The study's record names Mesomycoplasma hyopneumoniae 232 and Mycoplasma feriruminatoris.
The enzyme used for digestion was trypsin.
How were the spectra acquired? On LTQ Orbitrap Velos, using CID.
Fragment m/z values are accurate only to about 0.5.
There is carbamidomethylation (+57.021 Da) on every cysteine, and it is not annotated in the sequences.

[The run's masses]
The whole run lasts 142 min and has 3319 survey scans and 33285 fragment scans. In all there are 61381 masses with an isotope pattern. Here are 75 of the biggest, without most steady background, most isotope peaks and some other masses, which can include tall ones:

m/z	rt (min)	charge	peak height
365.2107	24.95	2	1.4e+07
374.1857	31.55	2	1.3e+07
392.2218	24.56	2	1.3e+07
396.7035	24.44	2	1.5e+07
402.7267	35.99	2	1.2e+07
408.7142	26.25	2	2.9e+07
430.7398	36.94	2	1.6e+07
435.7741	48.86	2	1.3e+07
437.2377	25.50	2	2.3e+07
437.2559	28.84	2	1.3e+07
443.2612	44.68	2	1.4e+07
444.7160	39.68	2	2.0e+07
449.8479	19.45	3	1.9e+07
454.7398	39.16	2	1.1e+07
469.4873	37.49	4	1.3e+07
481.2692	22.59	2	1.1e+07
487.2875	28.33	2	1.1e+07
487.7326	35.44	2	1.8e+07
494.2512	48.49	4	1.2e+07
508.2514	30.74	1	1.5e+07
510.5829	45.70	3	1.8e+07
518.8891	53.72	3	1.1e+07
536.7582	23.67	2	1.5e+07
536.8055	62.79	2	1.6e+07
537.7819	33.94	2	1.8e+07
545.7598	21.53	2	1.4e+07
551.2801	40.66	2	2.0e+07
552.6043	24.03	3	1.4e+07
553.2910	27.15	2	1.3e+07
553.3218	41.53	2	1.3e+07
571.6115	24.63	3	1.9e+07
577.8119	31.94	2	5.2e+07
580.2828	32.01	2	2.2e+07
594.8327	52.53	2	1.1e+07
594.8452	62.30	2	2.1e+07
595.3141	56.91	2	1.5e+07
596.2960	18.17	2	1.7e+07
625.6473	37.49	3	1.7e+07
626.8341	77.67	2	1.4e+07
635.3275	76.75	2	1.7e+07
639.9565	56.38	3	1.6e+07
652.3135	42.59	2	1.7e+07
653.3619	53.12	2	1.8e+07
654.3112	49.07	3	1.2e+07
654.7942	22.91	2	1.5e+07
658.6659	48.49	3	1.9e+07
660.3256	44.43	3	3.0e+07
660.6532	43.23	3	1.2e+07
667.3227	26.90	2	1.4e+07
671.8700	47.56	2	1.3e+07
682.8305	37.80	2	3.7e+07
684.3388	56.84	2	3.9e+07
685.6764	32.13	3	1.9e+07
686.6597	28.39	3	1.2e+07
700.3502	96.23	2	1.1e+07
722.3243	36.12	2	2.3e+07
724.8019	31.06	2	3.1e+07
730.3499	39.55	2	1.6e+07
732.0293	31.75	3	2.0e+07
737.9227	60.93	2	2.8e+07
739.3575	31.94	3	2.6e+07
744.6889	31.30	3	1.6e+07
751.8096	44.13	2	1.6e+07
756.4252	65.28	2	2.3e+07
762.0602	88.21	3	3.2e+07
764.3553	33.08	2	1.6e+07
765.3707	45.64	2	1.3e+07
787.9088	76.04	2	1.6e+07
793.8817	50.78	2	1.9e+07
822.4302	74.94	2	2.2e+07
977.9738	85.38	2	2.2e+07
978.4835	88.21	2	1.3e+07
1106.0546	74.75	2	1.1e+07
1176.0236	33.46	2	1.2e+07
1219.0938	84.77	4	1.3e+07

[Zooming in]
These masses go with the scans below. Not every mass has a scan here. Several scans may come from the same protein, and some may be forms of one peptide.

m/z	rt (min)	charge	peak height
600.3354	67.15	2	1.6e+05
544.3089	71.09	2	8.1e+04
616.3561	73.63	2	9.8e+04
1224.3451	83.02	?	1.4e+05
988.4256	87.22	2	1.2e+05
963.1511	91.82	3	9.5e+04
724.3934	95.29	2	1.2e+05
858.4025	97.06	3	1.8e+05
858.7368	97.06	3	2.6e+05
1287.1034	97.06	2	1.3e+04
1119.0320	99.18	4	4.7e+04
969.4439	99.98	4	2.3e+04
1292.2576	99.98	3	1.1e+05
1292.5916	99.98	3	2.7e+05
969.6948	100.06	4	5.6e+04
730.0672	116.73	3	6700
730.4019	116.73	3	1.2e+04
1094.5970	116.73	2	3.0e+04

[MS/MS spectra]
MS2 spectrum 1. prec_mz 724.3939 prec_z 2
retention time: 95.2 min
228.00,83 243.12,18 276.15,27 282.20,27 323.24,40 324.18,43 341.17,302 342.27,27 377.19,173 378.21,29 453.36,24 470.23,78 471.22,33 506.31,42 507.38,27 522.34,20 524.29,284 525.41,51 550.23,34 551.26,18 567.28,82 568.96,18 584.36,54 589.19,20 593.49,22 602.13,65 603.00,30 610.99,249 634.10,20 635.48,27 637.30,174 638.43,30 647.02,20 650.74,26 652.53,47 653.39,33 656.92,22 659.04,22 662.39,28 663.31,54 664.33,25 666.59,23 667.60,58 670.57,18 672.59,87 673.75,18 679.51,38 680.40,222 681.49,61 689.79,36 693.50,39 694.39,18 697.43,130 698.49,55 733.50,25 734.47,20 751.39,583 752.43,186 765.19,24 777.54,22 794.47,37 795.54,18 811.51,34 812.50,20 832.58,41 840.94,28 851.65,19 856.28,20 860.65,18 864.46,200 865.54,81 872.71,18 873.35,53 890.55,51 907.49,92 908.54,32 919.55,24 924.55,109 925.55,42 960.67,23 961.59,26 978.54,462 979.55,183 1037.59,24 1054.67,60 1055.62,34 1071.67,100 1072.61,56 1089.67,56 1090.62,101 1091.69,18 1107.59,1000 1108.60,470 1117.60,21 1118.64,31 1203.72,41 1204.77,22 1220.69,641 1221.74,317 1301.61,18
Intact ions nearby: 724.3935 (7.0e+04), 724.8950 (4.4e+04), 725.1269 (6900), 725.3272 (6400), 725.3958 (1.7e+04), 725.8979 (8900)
Fragment annotation: 228.00 = b2 | 276.15 = y2 | 323.24 = b3-H2O | 324.18 = b3-NH3 | 341.17 = b3 | 377.19 = y3 | 378.21 = y3 M+1 | 453.36 = b4-NH3 | 470.23 = b4 | 471.22 = b4 M+1 | 506.31 = y4-H2O | 524.29 = y4 | 525.41 = y4 M+1 | 567.28 = b5-NH3 | 584.36 = b5 | 610.99 = y10++ | 637.30 = y5 | 638.43 = y5 M+1 | 680.40 = b6-NH3 | 681.49 = b6-NH3 M+1 | 697.43 = b6 | 698.49 = b6 M+1 | 751.39 = y6 | 752.43 = y6 M+1 | 794.47 = b7-NH3 | 795.54 = b7-NH3 M+1 | 811.51 = b7 | 812.50 = b7 M+1 | 864.46 = y7 | 865.54 = y7 M+1 | 907.49 = b8-NH3 | 908.54 = b8-NH3 M+1 | 924.55 = b8 | 925.55 = b8 M+1 | 961.59 = y8-NH3 | 978.54 = y8 | 979.55 = y8 M+1 | 1071.67 = b9 | 1072.61 = b9 M+1 | 1090.62 = y9-NH3 | 1091.69 = y9-NH3 M+1 | 1107.59 = y9 | 1108.60 = y9 M+1 | 1203.72 = y10-NH3 | 1204.77 = y10-NH3 M+1 | 1220.69 = y10 | 1221.74 = y10 M+1
Putative IDs:
  NLIENLNLFTEK | confident, 99%
Protein: CinA C-terminal domain-containing protein (mhp234, Q601G8, Mesomycoplasma hyopneumoniae)

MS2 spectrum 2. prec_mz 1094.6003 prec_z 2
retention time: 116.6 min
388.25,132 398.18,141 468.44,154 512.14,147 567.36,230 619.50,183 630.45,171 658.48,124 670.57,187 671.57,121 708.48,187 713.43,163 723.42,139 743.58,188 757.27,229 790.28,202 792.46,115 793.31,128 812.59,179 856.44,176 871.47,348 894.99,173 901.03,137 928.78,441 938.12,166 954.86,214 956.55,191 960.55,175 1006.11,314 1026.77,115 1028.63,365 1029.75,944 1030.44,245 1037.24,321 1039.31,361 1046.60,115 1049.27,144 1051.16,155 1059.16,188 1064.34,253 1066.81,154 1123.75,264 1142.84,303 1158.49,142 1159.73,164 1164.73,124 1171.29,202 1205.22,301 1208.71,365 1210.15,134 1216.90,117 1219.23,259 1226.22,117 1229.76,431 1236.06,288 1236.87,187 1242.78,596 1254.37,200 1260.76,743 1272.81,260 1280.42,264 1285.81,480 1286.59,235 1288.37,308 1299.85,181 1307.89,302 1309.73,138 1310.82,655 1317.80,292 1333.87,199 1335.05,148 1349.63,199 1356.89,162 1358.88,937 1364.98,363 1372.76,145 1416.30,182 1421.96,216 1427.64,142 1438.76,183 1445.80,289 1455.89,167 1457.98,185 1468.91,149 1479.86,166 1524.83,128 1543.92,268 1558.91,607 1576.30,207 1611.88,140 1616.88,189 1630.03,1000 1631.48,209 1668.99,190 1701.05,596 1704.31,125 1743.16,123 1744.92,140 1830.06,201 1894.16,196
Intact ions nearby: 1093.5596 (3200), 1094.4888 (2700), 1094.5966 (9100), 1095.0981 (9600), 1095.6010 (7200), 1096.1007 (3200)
Fragment annotation: 630.45 = b6 or y6 | 713.43 = b7-H2O | 743.58 = y7 | 812.59 = b8-H2O | 928.78 = y10 | 1028.63 = b10-H2O | 1029.75 = y11 | 1046.60 = b10 | 1142.84 = y12 | 1159.73 = b11 | 1229.76 = y13 | 1242.78 = b12-H2O | 1260.76 = b12 | 1299.85 = b13-H2O | 1317.80 = b13 | 1356.89 = b14-H2O | 1358.88 = y14 | 1445.80 = b15 | 1457.98 = y15 | 1558.91 = y16 or b16 | 1630.03 = y17 | 1701.05 = b18 | 1743.16 = y18 | 1830.06 = b19 or y19
Putative IDs:
  NPFSLATVESLTGGALAAEIVK | confident, 99%
Protein: CinA C-terminal domain-containing protein (mhp234, Q601G8, Mesomycoplasma hyopneumoniae)

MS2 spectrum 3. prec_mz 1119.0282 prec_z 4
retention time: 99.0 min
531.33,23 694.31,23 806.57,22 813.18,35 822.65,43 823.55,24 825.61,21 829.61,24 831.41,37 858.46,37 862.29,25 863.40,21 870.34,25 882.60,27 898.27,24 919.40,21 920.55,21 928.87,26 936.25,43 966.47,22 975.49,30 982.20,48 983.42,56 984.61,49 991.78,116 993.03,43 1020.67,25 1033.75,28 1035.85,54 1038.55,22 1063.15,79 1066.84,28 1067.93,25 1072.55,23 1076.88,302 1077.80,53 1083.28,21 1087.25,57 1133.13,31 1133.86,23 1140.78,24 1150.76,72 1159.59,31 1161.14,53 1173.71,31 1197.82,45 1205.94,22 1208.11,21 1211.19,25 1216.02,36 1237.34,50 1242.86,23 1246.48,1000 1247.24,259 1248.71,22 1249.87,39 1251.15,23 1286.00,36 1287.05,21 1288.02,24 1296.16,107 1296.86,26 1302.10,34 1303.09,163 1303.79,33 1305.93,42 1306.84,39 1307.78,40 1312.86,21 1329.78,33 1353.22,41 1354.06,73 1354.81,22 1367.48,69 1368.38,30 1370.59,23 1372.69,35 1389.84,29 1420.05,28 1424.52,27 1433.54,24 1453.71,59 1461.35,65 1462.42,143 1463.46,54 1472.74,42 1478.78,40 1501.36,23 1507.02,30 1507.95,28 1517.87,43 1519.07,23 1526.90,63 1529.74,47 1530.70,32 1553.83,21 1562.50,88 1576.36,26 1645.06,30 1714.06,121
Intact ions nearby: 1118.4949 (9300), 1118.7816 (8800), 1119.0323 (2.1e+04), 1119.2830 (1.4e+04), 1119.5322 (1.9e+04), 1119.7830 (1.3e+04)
Fragment annotation: 829.61 = y7 | 858.46 = b7 | 991.78 = b17++ | 1072.55 = y9 | 1076.88 = y18++ | 1246.48 = y21++ | 1303.09 = y22++ | 1478.78 = y12 | 1529.74 = b13 | 1530.70 = b13 M+1 | 1562.50 = b27++
Putative IDs:
  NDQENQEGEEIKDPLELPEIPSN(+0.98)FIDEYNQDGRIELNK | tentative, 60%
  NDQENQEGEEIKDPLELPEIPSNFIDEYN(+0.98)QDGRIELNK | doubtful, 20%
  another sequence or form | doubtful, 20%
Protein: DNA-directed RNA polymerase subunit beta (rpoB, Q5ZZS1, Mesomycoplasma hyopneumoniae), if the peptide is right

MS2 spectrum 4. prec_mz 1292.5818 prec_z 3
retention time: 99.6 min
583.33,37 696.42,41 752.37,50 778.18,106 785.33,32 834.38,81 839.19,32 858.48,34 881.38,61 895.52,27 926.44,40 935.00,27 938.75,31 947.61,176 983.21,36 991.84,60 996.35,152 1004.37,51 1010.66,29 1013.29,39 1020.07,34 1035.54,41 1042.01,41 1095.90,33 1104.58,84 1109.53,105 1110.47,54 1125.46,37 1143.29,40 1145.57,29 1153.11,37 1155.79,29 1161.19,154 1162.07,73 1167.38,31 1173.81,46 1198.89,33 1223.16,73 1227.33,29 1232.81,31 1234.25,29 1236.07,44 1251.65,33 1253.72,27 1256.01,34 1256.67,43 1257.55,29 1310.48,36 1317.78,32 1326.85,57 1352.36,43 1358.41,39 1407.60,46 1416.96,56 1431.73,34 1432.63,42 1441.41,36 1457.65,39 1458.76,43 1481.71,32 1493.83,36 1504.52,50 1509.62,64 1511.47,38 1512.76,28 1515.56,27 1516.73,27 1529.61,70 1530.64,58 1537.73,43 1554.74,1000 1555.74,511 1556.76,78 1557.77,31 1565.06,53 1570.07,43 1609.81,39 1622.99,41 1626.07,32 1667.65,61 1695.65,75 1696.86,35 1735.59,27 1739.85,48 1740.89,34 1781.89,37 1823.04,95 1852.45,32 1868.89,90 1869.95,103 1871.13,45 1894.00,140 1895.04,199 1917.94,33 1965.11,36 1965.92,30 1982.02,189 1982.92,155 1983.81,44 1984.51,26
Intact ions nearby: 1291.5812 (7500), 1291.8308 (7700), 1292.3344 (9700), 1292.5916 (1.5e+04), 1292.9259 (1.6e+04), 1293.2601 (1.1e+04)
Fragment annotation: 752.37 = y6 | 881.38 = y7 | 935.00 = b16++ | 996.35 = y8 | 1104.58 = b19++ | 1109.53 = y9 | 1110.47 = y9 M+1 | 1161.19 = b20++ | 1256.67 = y10 | 1257.55 = y10 M+1 | 1352.36 = y23++ | 1416.96 = y24++ | 1458.76 = y12 | 1529.61 = b13 | 1530.64 = b13 M+1 | 1537.73 = y13-H2O | 1739.85 = b15 | 1740.89 = b15 M+1 | 1823.04 = b31++ | 1868.89 = b16 | 1869.95 = b16 M+1 | 1895.04 = y16 | 1982.02 = b17 | 1982.92 = b17 M+1
Putative IDs:
  NDQENQEGEEIKDPLELPEIPSN(+0.98)FIDEYNQDGR | doubtful, 35%
  another sequence or form | leaning, 65%
Protein: DNA-directed RNA polymerase subunit beta (rpoB, Q5ZZS1, Mesomycoplasma hyopneumoniae), if the peptide is right

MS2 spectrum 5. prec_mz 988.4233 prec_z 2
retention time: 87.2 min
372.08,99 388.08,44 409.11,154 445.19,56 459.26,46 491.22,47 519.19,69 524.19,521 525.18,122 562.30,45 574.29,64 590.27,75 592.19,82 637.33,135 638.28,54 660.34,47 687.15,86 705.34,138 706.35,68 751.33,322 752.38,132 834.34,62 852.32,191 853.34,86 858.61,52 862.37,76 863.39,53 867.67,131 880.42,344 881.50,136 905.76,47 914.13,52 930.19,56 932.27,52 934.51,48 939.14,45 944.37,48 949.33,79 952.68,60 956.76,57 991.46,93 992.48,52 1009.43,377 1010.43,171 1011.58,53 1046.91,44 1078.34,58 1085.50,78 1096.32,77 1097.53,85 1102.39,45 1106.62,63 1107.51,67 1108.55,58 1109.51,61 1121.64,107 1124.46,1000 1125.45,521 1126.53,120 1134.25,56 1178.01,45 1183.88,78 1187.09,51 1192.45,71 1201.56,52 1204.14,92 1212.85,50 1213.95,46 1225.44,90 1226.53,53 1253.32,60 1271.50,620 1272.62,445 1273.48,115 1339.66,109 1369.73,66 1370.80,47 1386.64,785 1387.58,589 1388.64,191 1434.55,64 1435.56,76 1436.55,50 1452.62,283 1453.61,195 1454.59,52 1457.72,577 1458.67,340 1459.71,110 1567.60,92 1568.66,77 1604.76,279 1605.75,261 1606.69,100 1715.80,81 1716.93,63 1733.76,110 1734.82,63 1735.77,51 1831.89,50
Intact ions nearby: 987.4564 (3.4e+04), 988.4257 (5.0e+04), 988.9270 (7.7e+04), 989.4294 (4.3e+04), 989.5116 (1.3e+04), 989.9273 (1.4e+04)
Fragment annotation: 372.08 = b3 | 409.11 = y3 | 491.22 = a4 | 519.19 = b4 | 524.19 = y4 | 525.18 = y4 M+1 | 562.30 = a5 | 590.27 = b5 | 637.33 = y5 | 638.28 = y5 M+1 | 687.15 = b6-H2O | 705.34 = b6 | 706.35 = b6 M+1 | 751.33 = y6 | 752.38 = y6 M+1 | 834.34 = b7-H2O | 852.32 = b7 | 853.34 = b7 M+1 | 862.37 = y7-H2O | 867.67 = y14++ | 880.42 = y7 | 881.50 = y7 M+1 | 949.33 = b8-H2O | 991.46 = y8-H2O | 1009.43 = y8 | 1010.43 = y8 M+1 | 1078.34 = b9-H2O | 1096.32 = b9 | 1107.51 = y9-NH3 | 1108.55 = y9-NH3 M+1 | 1124.46 = y9 | 1125.45 = y9 M+1 | 1225.44 = b10 | 1226.53 = b10 M+1 | 1271.50 = y10 | 1272.62 = y10 M+1 | 1339.66 = b11 | 1386.64 = y11 | 1387.58 = y11 M+1 | 1434.55 = b12-H2O | 1435.56 = b12-NH3 | 1436.55 = b12-NH3 M+1 | 1452.62 = b12 | 1453.61 = b12 M+1 | 1457.72 = y12 | 1458.67 = y12 M+1 | 1567.60 = b13 | 1568.66 = b13 M+1 | 1604.76 = y13 | 1605.75 = y13 M+1 | 1715.80 = y14-H2O | 1716.93 = y14-H2O M+1 | 1733.76 = y14 | 1734.82 = y14 M+1
Putative IDs:
  LEEFADFDEENIDFDK | confident, 99%
Protein: DNA-directed RNA polymerase subunit beta (rpoB, Q5ZZS1, Mesomycoplasma hyopneumoniae)

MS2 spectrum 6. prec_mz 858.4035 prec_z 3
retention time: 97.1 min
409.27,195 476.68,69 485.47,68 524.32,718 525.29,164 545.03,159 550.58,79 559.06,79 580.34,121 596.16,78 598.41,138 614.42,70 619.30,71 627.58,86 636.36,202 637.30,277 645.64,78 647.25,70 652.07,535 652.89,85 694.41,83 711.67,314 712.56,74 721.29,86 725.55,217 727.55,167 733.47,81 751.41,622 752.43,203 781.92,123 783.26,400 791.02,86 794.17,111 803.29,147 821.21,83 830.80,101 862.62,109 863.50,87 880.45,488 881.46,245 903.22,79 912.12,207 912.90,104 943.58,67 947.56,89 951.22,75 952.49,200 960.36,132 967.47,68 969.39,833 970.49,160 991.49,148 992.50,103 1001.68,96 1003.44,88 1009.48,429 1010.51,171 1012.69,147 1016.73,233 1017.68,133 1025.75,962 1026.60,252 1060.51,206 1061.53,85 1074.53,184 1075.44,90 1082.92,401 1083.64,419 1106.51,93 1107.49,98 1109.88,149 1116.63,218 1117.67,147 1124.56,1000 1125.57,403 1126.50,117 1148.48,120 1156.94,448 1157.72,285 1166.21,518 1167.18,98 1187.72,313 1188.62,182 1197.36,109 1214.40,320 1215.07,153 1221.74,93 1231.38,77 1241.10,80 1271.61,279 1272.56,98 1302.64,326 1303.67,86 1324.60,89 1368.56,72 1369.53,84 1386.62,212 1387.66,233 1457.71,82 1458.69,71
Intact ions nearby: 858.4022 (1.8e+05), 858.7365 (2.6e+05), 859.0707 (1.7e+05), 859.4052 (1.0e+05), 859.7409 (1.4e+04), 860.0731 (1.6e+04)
Relative to scan 5, the neutral mass is about 597.36 Da heavier. The peaks in common include scan 5's y5, y6, y7, y8, y9, y10, y11 and y12. Moved by the same mass, divided by the ion's charge: scan 5's b4 to 1116.63 (b9 here), b5 to 1187.72 (b10 here), b6 to 1302.64 (b11 here), y14++ to 1166.21 (y19++ here).
Fragment annotation: 409.27 = y3 | 485.47 = b8++ | 524.32 = y4 | 525.29 = y4 M+1 | 559.06 = b9++ | 580.34 = b5-H2O | 598.41 = b5 | 619.30 = y5-H2O | 636.36 = y10++ | 637.30 = y5 | 652.07 = b11++ | 725.55 = b12++ | 751.41 = y6 | 752.43 = y6 M+1 | 783.26 = b13++ | 880.45 = y7 | 881.46 = y7 M+1 | 912.12 = b15++ | 991.49 = y8-H2O | 1009.48 = y8 | 1010.51 = y8 M+1 | 1025.75 = b17++ | 1082.92 = b18++ | 1106.51 = y9-H2O | 1107.49 = y9-NH3 | 1109.88 = y18++ | 1116.63 = b9 | 1117.67 = b9 M+1 | 1124.56 = y9 | 1125.57 = y9 M+1 | 1156.94 = b19++ | 1166.21 = y19++ | 1187.72 = b10 | 1188.62 = b10 M+1 | 1214.40 = b20++ | 1271.61 = y10 | 1272.56 = y10 M+1 | 1302.64 = b11 | 1303.67 = b11 M+1 | 1368.56 = y11-H2O | 1386.62 = y11 | 1457.71 = y12 | 1458.69 = y12 M+1
Putative IDs:
  IELNKLEEFADFDEENIDFDK | confident, 99%
Protein: DNA-directed RNA polymerase subunit beta (rpoB, Q5ZZS1, Mesomycoplasma hyopneumoniae)

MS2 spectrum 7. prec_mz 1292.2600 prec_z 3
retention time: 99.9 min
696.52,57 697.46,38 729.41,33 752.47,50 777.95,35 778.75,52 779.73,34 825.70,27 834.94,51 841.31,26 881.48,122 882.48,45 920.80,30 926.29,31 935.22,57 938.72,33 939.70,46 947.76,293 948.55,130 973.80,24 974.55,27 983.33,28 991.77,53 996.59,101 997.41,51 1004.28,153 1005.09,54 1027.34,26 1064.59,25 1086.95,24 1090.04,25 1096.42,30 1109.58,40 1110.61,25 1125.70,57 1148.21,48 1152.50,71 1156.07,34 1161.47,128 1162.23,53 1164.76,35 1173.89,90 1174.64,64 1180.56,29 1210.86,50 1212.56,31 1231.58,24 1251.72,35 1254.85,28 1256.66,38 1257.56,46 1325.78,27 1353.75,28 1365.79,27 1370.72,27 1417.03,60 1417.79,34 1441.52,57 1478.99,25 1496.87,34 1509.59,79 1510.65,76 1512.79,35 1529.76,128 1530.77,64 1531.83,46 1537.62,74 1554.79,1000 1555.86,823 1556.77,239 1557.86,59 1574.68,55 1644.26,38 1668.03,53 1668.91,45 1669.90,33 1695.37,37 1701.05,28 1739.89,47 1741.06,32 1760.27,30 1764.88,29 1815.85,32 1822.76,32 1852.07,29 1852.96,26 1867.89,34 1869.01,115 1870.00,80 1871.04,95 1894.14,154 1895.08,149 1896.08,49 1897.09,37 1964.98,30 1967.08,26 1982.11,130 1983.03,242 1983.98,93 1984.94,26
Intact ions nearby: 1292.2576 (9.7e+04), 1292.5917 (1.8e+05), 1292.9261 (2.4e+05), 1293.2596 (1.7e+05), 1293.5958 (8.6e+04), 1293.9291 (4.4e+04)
Fragment annotation: 729.41 = b6 | 752.47 = y6 | 881.48 = y7 | 882.48 = y7 M+1 | 935.22 = b16++ | 947.76 = y16++ | 991.77 = b17++ | 996.59 = y8 | 997.41 = y8 M+1 | 1004.28 = y17++ | 1109.58 = y9 | 1110.61 = y9 M+1 | 1161.47 = b20++ | 1173.89 = y20++ | 1256.66 = y10 | 1370.72 = y11 | 1509.59 = y26++ | 1512.79 = b13-NH3 | 1529.76 = b13 | 1530.77 = b13 M+1 | 1554.79 = y13 | 1555.86 = y13 M+1 | 1668.03 = y14 | 1668.91 = y14 M+1 | 1701.05 = b29++ | 1739.89 = b15 | 1741.06 = b15 M+1 | 1869.01 = b16 | 1870.00 = b16 M+1 | 1894.14 = y16 | 1895.08 = y16 M+1 | 1982.11 = b17
Putative IDs:
  NDQENQEGEEIKDPLELPEIPSNFIDEYNQDGR | confident, 99%
Protein: DNA-directed RNA polymerase subunit beta (rpoB, Q5ZZS1, Mesomycoplasma hyopneumoniae)

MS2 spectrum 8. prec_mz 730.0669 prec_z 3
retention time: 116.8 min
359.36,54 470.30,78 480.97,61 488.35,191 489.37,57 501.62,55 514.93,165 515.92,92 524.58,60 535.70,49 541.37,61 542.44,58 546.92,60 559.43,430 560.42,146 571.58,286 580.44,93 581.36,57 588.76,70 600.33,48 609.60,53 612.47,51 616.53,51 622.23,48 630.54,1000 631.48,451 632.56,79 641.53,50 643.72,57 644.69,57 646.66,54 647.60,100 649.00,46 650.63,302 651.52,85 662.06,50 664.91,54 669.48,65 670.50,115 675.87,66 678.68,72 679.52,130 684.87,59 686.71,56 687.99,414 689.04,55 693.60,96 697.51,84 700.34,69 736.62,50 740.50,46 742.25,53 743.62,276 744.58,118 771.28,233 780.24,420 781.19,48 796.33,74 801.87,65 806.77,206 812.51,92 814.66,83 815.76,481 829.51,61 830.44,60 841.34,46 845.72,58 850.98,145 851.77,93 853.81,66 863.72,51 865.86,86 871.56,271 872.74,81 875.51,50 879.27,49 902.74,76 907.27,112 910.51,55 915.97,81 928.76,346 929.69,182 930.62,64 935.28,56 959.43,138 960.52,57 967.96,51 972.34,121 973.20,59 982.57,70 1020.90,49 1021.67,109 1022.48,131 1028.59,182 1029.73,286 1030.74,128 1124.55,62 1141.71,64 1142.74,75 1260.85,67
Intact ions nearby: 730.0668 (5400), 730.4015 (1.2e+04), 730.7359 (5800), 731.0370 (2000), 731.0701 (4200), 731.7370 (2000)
The same neutral mass as scan 2, in a different charge state and at about the same time. Recurring here: scan 2's b12, y7, y10 and y11.
Fragment annotation: 488.35 = y4 | 489.37 = y4 M+1 | 559.43 = y5 or b5 | 571.58 = b11-H2O++ | 580.44 = b11++ | 630.54 = y6 or b6 | 650.63 = b13-H2O++ | 687.99 = b14++ | 743.62 = y7 | 744.58 = y7 M+1 | 771.28 = b16-H2O++ or y16-H2O++ | 780.24 = y16++ or b16++ | 806.77 = b17-H2O++ or y17-H2O++ | 812.51 = b8-H2O | 814.66 = y8 | 815.76 = y17++ or b17++ | 850.98 = b18++ | 871.56 = y9 | 872.74 = y9 M+1 | 915.97 = y19++ or b19++ | 928.76 = y10 | 929.69 = y10 M+1 | 959.43 = b9 | 960.52 = b9 M+1 | 972.34 = b20++ | 1021.67 = b21++ | 1029.73 = y11 | 1030.74 = y11 M+1 | 1260.85 = b12
Putative IDs:
  NPFSLATVESLTGGALAAEIVK | confident, 99%
Protein: CinA C-terminal domain-containing protein (mhp234, Q601G8, Mesomycoplasma hyopneumoniae)

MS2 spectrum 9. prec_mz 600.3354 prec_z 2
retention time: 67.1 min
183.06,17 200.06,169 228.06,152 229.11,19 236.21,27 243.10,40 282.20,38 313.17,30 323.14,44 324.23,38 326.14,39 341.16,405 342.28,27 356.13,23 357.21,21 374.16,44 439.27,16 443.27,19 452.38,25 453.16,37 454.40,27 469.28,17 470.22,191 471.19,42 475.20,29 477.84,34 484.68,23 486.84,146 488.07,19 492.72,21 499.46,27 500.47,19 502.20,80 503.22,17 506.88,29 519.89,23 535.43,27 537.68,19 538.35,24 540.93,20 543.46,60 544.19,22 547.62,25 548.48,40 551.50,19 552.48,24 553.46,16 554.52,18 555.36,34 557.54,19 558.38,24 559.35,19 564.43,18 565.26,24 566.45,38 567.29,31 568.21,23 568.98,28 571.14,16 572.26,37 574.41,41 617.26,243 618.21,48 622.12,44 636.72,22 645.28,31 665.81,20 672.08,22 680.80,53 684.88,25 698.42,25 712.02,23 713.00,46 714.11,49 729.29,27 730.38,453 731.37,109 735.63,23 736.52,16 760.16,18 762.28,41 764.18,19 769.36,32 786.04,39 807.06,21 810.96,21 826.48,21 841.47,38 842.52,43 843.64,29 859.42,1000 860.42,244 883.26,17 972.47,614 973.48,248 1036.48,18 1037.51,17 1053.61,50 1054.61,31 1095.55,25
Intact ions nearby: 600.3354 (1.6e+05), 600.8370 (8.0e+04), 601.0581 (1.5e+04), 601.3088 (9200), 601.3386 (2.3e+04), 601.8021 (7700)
Fragment annotation: 200.06 = a2 | 228.06 = b2 | 243.10 = y2-NH3 | 313.17 = a3 | 323.14 = b3-H2O | 341.16 = b3 | 356.13 = y3-H2O | 374.16 = y3 | 453.16 = b4-NH3 | 470.22 = b4 | 471.19 = b4 M+1 | 486.84 = y8++ | 502.20 = y4 | 503.22 = y4 M+1 | 565.26 = b5-H2O | 617.26 = y5 | 618.21 = y5 M+1 | 698.42 = b6 | 730.38 = y6 | 731.37 = y6 M+1 | 826.48 = b7 | 841.47 = y7-H2O | 859.42 = y7 | 860.42 = y7 M+1 | 972.47 = y8 | 973.48 = y8 M+1 | 1053.61 = b9 | 1054.61 = b9 M+1
Putative IDs:
  NLIEIDQNLK | confident, 99%
Protein: CinA C-terminal domain-containing protein (mhp234, Q601G8, Mesomycoplasma hyopneumoniae)

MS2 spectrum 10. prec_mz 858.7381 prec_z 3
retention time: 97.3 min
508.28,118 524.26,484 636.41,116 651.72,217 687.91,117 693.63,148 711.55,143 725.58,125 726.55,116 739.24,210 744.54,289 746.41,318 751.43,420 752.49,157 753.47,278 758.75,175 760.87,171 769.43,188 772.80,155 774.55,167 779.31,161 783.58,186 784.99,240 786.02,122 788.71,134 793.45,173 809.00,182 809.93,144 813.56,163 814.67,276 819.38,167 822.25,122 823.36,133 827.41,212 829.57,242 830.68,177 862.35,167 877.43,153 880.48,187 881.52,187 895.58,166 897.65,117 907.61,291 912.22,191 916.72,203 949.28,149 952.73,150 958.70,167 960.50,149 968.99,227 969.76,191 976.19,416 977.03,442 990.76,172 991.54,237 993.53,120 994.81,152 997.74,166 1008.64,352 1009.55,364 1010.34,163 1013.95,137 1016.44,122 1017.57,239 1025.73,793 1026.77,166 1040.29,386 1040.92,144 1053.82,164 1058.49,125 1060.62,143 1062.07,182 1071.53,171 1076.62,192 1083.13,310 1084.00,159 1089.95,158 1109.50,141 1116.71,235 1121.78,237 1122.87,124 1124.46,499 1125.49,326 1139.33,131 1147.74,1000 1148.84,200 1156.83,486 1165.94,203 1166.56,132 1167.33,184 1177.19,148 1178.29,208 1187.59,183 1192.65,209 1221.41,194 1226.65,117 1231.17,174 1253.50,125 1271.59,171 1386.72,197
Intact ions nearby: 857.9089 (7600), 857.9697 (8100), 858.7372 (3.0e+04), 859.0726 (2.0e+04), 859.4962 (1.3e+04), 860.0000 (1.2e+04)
Fragment annotation: 524.26 = y4 | 636.41 = y10++ | 711.55 = b6 | 725.58 = b12++ | 751.43 = y6 | 752.49 = y6 M+1 | 880.48 = y7 | 912.22 = b15++ | 968.99 = b16++ | 1009.55 = y8 | 1025.73 = b17++ | 1083.13 = b18++ | 1109.50 = y18++ | 1116.71 = b9 | 1124.46 = y9 | 1125.49 = y9 M+1 | 1147.74 = b19-H2O++ | 1156.83 = b19++ | 1187.59 = b10 | 1271.59 = y10 | 1386.72 = y11
Putative IDs:
  IELNKLEEFADFDEENIDFDK selected as M+1 | confident, 99%
Protein: DNA-directed RNA polymerase subunit beta (rpoB, Q5ZZS1, Mesomycoplasma hyopneumoniae)

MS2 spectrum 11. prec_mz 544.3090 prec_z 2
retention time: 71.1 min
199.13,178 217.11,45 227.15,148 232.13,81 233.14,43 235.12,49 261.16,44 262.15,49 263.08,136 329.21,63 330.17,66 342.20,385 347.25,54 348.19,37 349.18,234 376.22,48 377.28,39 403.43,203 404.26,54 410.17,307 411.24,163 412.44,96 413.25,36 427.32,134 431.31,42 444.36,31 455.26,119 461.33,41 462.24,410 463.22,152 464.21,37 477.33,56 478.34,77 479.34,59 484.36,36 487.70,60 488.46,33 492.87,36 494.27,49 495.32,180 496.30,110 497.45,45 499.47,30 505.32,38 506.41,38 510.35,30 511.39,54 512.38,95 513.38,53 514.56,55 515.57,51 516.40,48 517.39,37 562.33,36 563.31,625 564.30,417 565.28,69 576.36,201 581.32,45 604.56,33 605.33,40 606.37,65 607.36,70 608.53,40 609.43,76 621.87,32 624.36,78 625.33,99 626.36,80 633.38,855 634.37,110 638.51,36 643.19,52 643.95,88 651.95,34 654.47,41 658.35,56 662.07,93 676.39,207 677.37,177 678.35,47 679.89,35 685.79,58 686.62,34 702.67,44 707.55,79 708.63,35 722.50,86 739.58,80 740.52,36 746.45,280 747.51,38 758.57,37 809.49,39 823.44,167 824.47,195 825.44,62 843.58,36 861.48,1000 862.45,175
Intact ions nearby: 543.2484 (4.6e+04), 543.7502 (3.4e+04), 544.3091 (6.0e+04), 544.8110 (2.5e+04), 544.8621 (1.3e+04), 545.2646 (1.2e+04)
Fragment annotation: -
Putative IDs: no peptide assigned

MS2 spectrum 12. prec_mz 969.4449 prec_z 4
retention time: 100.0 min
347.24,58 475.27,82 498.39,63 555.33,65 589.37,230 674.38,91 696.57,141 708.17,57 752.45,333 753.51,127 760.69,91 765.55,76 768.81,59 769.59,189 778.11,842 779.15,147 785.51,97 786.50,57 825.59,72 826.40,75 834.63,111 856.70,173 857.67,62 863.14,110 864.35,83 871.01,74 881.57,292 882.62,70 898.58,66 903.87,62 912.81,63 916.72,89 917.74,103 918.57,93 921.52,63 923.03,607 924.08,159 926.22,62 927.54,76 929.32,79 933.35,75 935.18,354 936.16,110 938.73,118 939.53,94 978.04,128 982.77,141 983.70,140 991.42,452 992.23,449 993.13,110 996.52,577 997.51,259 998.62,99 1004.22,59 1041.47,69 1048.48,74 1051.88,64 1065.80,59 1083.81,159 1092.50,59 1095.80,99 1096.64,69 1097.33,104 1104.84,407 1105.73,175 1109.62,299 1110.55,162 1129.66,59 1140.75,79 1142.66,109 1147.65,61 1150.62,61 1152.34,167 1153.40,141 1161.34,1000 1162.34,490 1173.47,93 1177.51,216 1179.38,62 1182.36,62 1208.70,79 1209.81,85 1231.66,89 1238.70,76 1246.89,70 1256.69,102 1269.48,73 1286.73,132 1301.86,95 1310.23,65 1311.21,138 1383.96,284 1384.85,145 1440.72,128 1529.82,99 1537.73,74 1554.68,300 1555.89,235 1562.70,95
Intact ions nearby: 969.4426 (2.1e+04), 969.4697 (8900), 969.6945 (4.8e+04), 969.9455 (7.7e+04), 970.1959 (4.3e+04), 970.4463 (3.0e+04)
The same neutral mass as scan 7, at another charge and at about the same time. Shared peaks include that scan's b20++, y6, y7, y8, y9, y10, y13 and y17++.
Fragment annotation: 347.24 = y3 | 475.27 = y4 | 555.33 = y9++ | 589.37 = y5 | 752.45 = y6 | 753.51 = y6 M+1 | 765.55 = b13++ | 778.11 = y13++ | 834.63 = y14++ | 881.57 = y7 | 882.62 = y7 M+1 | 935.18 = b16++ | 938.73 = y16-H2O++ or y24-H2O+++ | 982.77 = b17-H2O++ | 991.42 = b17++ | 996.52 = y8 | 997.51 = y8 M+1 | 1004.22 = y17++ | 1095.80 = b19-H2O++ | 1104.84 = b19++ | 1109.62 = y9 | 1110.55 = y9 M+1 | 1152.34 = b20-H2O++ | 1161.34 = b20++ | 1209.81 = b21++ | 1238.70 = y10-H2O | 1256.69 = y10 | 1310.23 = b23++ | 1383.96 = b24++ | 1529.82 = b13 | 1537.73 = y13-NH3 | 1554.68 = y13 | 1562.70 = b27++
Putative IDs:
  NDQENQEGEEIKDPLELPEIPSNFIDEYNQDGR | confident, 99%
Protein: DNA-directed RNA polymerase subunit beta (rpoB, Q5ZZS1, Mesomycoplasma hyopneumoniae)

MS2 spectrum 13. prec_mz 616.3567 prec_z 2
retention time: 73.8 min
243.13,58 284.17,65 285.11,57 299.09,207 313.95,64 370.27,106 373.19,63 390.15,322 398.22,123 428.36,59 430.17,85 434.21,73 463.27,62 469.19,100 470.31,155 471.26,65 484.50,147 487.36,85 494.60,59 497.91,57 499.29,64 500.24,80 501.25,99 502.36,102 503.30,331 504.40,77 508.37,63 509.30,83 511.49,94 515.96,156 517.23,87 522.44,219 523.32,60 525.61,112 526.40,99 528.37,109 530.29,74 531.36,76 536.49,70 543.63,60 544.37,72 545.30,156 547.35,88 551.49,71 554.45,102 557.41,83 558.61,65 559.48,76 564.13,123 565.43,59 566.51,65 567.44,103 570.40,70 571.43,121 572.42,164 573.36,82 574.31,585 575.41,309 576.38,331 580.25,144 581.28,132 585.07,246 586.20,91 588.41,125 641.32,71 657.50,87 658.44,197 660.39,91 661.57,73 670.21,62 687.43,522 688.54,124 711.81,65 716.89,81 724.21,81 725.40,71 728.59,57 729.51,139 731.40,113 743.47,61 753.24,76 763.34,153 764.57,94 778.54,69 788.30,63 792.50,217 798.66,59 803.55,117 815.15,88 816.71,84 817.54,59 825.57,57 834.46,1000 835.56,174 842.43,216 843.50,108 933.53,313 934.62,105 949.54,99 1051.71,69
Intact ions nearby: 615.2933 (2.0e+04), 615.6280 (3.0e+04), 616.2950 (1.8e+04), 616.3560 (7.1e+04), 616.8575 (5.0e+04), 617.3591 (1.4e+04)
Fragment annotation: 299.09 = b3 | 370.27 = a4 | 373.19 = y3-NH3 | 390.15 = y3 | 398.22 = b4 | 503.30 = y4 | 504.40 = y4 M+1 | 531.36 = y9++ | 545.30 = b5 | 574.31 = y5 | 641.32 = b6-NH3 | 658.44 = b6 | 687.43 = y6 | 688.54 = y6 M+1 | 729.51 = b7 | 825.57 = b8-NH3 | 834.46 = y7 | 835.56 = y7 M+1 | 842.43 = b8 | 843.50 = b8 M+1 | 933.53 = y8 | 934.62 = y8 M+1
Putative IDs:
  LGQVFIALNEK | confident, 99%
Protein: CinA C-terminal domain-containing protein (mhp234, Q601G8, Mesomycoplasma hyopneumoniae)

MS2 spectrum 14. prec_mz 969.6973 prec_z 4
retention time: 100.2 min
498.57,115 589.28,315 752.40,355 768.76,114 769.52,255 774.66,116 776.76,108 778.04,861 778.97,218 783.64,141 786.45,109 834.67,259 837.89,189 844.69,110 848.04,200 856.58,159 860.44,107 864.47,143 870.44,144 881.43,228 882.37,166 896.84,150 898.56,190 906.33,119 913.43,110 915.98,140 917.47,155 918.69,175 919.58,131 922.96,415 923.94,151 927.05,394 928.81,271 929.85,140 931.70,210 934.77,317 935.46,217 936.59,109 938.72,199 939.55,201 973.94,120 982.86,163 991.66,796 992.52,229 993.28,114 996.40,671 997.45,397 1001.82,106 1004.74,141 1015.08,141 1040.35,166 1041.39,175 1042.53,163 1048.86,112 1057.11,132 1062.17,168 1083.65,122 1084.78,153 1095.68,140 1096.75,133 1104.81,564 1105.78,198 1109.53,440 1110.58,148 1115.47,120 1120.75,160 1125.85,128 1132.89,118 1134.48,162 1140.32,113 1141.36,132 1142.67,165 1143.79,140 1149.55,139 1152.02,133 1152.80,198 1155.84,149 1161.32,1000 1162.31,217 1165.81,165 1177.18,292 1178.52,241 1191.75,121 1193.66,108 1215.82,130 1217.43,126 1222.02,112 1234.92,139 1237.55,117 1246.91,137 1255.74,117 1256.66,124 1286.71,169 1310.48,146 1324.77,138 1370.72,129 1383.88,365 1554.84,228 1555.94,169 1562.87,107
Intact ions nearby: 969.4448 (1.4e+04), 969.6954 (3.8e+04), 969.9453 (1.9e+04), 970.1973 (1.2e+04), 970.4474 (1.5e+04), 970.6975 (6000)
Fragment annotation: 589.28 = y5 | 752.40 = y6 | 778.04 = y13++ | 870.44 = b15++ | 881.43 = y7 | 882.37 = y7 M+1 | 934.77 = b16++ | 991.66 = b17++ | 996.40 = y8 | 997.45 = y8 M+1 | 1104.81 = b19++ | 1109.53 = y9 | 1110.58 = y9 M+1 | 1161.32 = b20++ | 1256.66 = y10 | 1370.72 = y11 | 1383.88 = b24++ | 1554.84 = y13 | 1555.94 = y13 M+1
Putative IDs:
  NDQENQEGEEIKDPLELPEIPSNFIDEYNQDGR selected as M+1 | leaning, 75%
  another sequence or form | doubtful, 25%
Protein: DNA-directed RNA polymerase subunit beta (rpoB, Q5ZZS1, Mesomycoplasma hyopneumoniae), if the peptide is right

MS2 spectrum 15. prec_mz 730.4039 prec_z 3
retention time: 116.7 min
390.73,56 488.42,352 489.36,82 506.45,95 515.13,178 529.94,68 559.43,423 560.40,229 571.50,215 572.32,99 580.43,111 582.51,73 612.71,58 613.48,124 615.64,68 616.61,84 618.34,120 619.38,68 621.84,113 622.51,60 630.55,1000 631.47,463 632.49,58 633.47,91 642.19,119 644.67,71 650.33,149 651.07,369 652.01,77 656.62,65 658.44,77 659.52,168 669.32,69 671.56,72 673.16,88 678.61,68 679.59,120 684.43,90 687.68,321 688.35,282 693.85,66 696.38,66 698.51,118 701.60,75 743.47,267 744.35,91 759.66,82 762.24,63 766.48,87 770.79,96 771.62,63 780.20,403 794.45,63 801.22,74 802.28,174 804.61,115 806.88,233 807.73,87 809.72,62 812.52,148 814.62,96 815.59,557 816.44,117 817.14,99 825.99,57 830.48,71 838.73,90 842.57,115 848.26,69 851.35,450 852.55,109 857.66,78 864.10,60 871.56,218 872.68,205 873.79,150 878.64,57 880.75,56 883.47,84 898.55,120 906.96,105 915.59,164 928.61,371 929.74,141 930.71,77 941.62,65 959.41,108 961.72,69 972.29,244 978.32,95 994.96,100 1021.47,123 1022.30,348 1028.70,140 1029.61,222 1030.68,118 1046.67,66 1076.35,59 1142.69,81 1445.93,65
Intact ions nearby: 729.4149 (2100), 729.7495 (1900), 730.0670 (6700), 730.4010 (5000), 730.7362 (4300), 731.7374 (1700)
Fragment annotation: 488.42 = y4 | 489.36 = y4 M+1 | 559.43 = y5 | 580.43 = b11++ | 613.48 = y6-NH3 or b6-NH3 | 615.64 = y13++ | 630.55 = y6 | 631.47 = y6 M+1 | 659.52 = b13++ | 687.68 = b14++ | 743.47 = y7 | 744.35 = y7 M+1 | 780.20 = y16++ or b16++ | 812.52 = b8-H2O | 814.62 = y8 | 815.59 = y17++ or b17++ | 830.48 = b8 | 851.35 = b18++ | 871.56 = y9 | 915.59 = y19++ or b19++ | 928.61 = y10 | 929.74 = y10 M+1 | 941.62 = b9-H2O | 959.41 = b9 | 972.29 = b20++ | 1028.70 = y21-H2O++ or b10-H2O | 1029.61 = y11 or b10-NH3 | 1046.67 = b10 | 1142.69 = y12 | 1445.93 = b15
Putative IDs:
  NPFSLATVESLTGGALAAEIVK selected as M+1 | confident, 99%
Protein: CinA C-terminal domain-containing protein (mhp234, Q601G8, Mesomycoplasma hyopneumoniae)

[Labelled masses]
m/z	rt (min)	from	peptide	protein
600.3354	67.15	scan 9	NLIEIDQNLK	mhp234
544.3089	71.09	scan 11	not assigned	-
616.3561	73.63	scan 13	LGQVFIALNEK	mhp234
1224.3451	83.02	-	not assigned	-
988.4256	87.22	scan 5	LEEFADFDEENIDFDK	rpoB
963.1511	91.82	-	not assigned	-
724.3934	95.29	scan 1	NLIENLNLFTEK	mhp234
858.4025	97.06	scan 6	IELNKLEEFADFDEENIDFDK	rpoB
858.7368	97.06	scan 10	IELNKLEEFADFDEENIDFDK selected as M+1	rpoB
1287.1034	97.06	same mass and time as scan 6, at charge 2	IELNKLEEFADFDEENIDFDK	rpoB
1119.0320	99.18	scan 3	NDQENQEGEEIKDPLELPEIPSN(+0.98)FIDEYNQDGRIELNK (uncertain)	rpoB, if the peptide is right
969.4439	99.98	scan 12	NDQENQEGEEIKDPLELPEIPSNFIDEYNQDGR	rpoB
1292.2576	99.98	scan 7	NDQENQEGEEIKDPLELPEIPSNFIDEYNQDGR	rpoB
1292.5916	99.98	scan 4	NDQENQEGEEIKDPLELPEIPSN(+0.98)FIDEYNQDGR (only a guess)	rpoB, if the peptide is right
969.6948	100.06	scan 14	NDQENQEGEEIKDPLELPEIPSNFIDEYNQDGR selected as M+1 (uncertain)	rpoB, if the peptide is right
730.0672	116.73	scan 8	NPFSLATVESLTGGALAAEIVK	mhp234
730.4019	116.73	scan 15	NPFSLATVESLTGGALAAEIVK selected as M+1	mhp234
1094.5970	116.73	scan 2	NPFSLATVESLTGGALAAEIVK	mhp234

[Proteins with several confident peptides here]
- Scans 1, 2, 8, 9, 13 and 15: 4 peptides of CinA C-terminal domain-containing protein (mhp234, Q601G8, Mesomycoplasma hyopneumoniae). These scans cover residues 161-170, 230-241, 276-297 and 366-376 of its 411 residues.
- Scans 5, 6, 7, 10 and 12: 3 peptides of DNA-directed RNA polymerase subunit beta (rpoB, Q5ZZS1, Mesomycoplasma hyopneumoniae). These scans cover residues 1164-1217 of its 1220 residues. Scans 3, 4 and 14 may belong here too.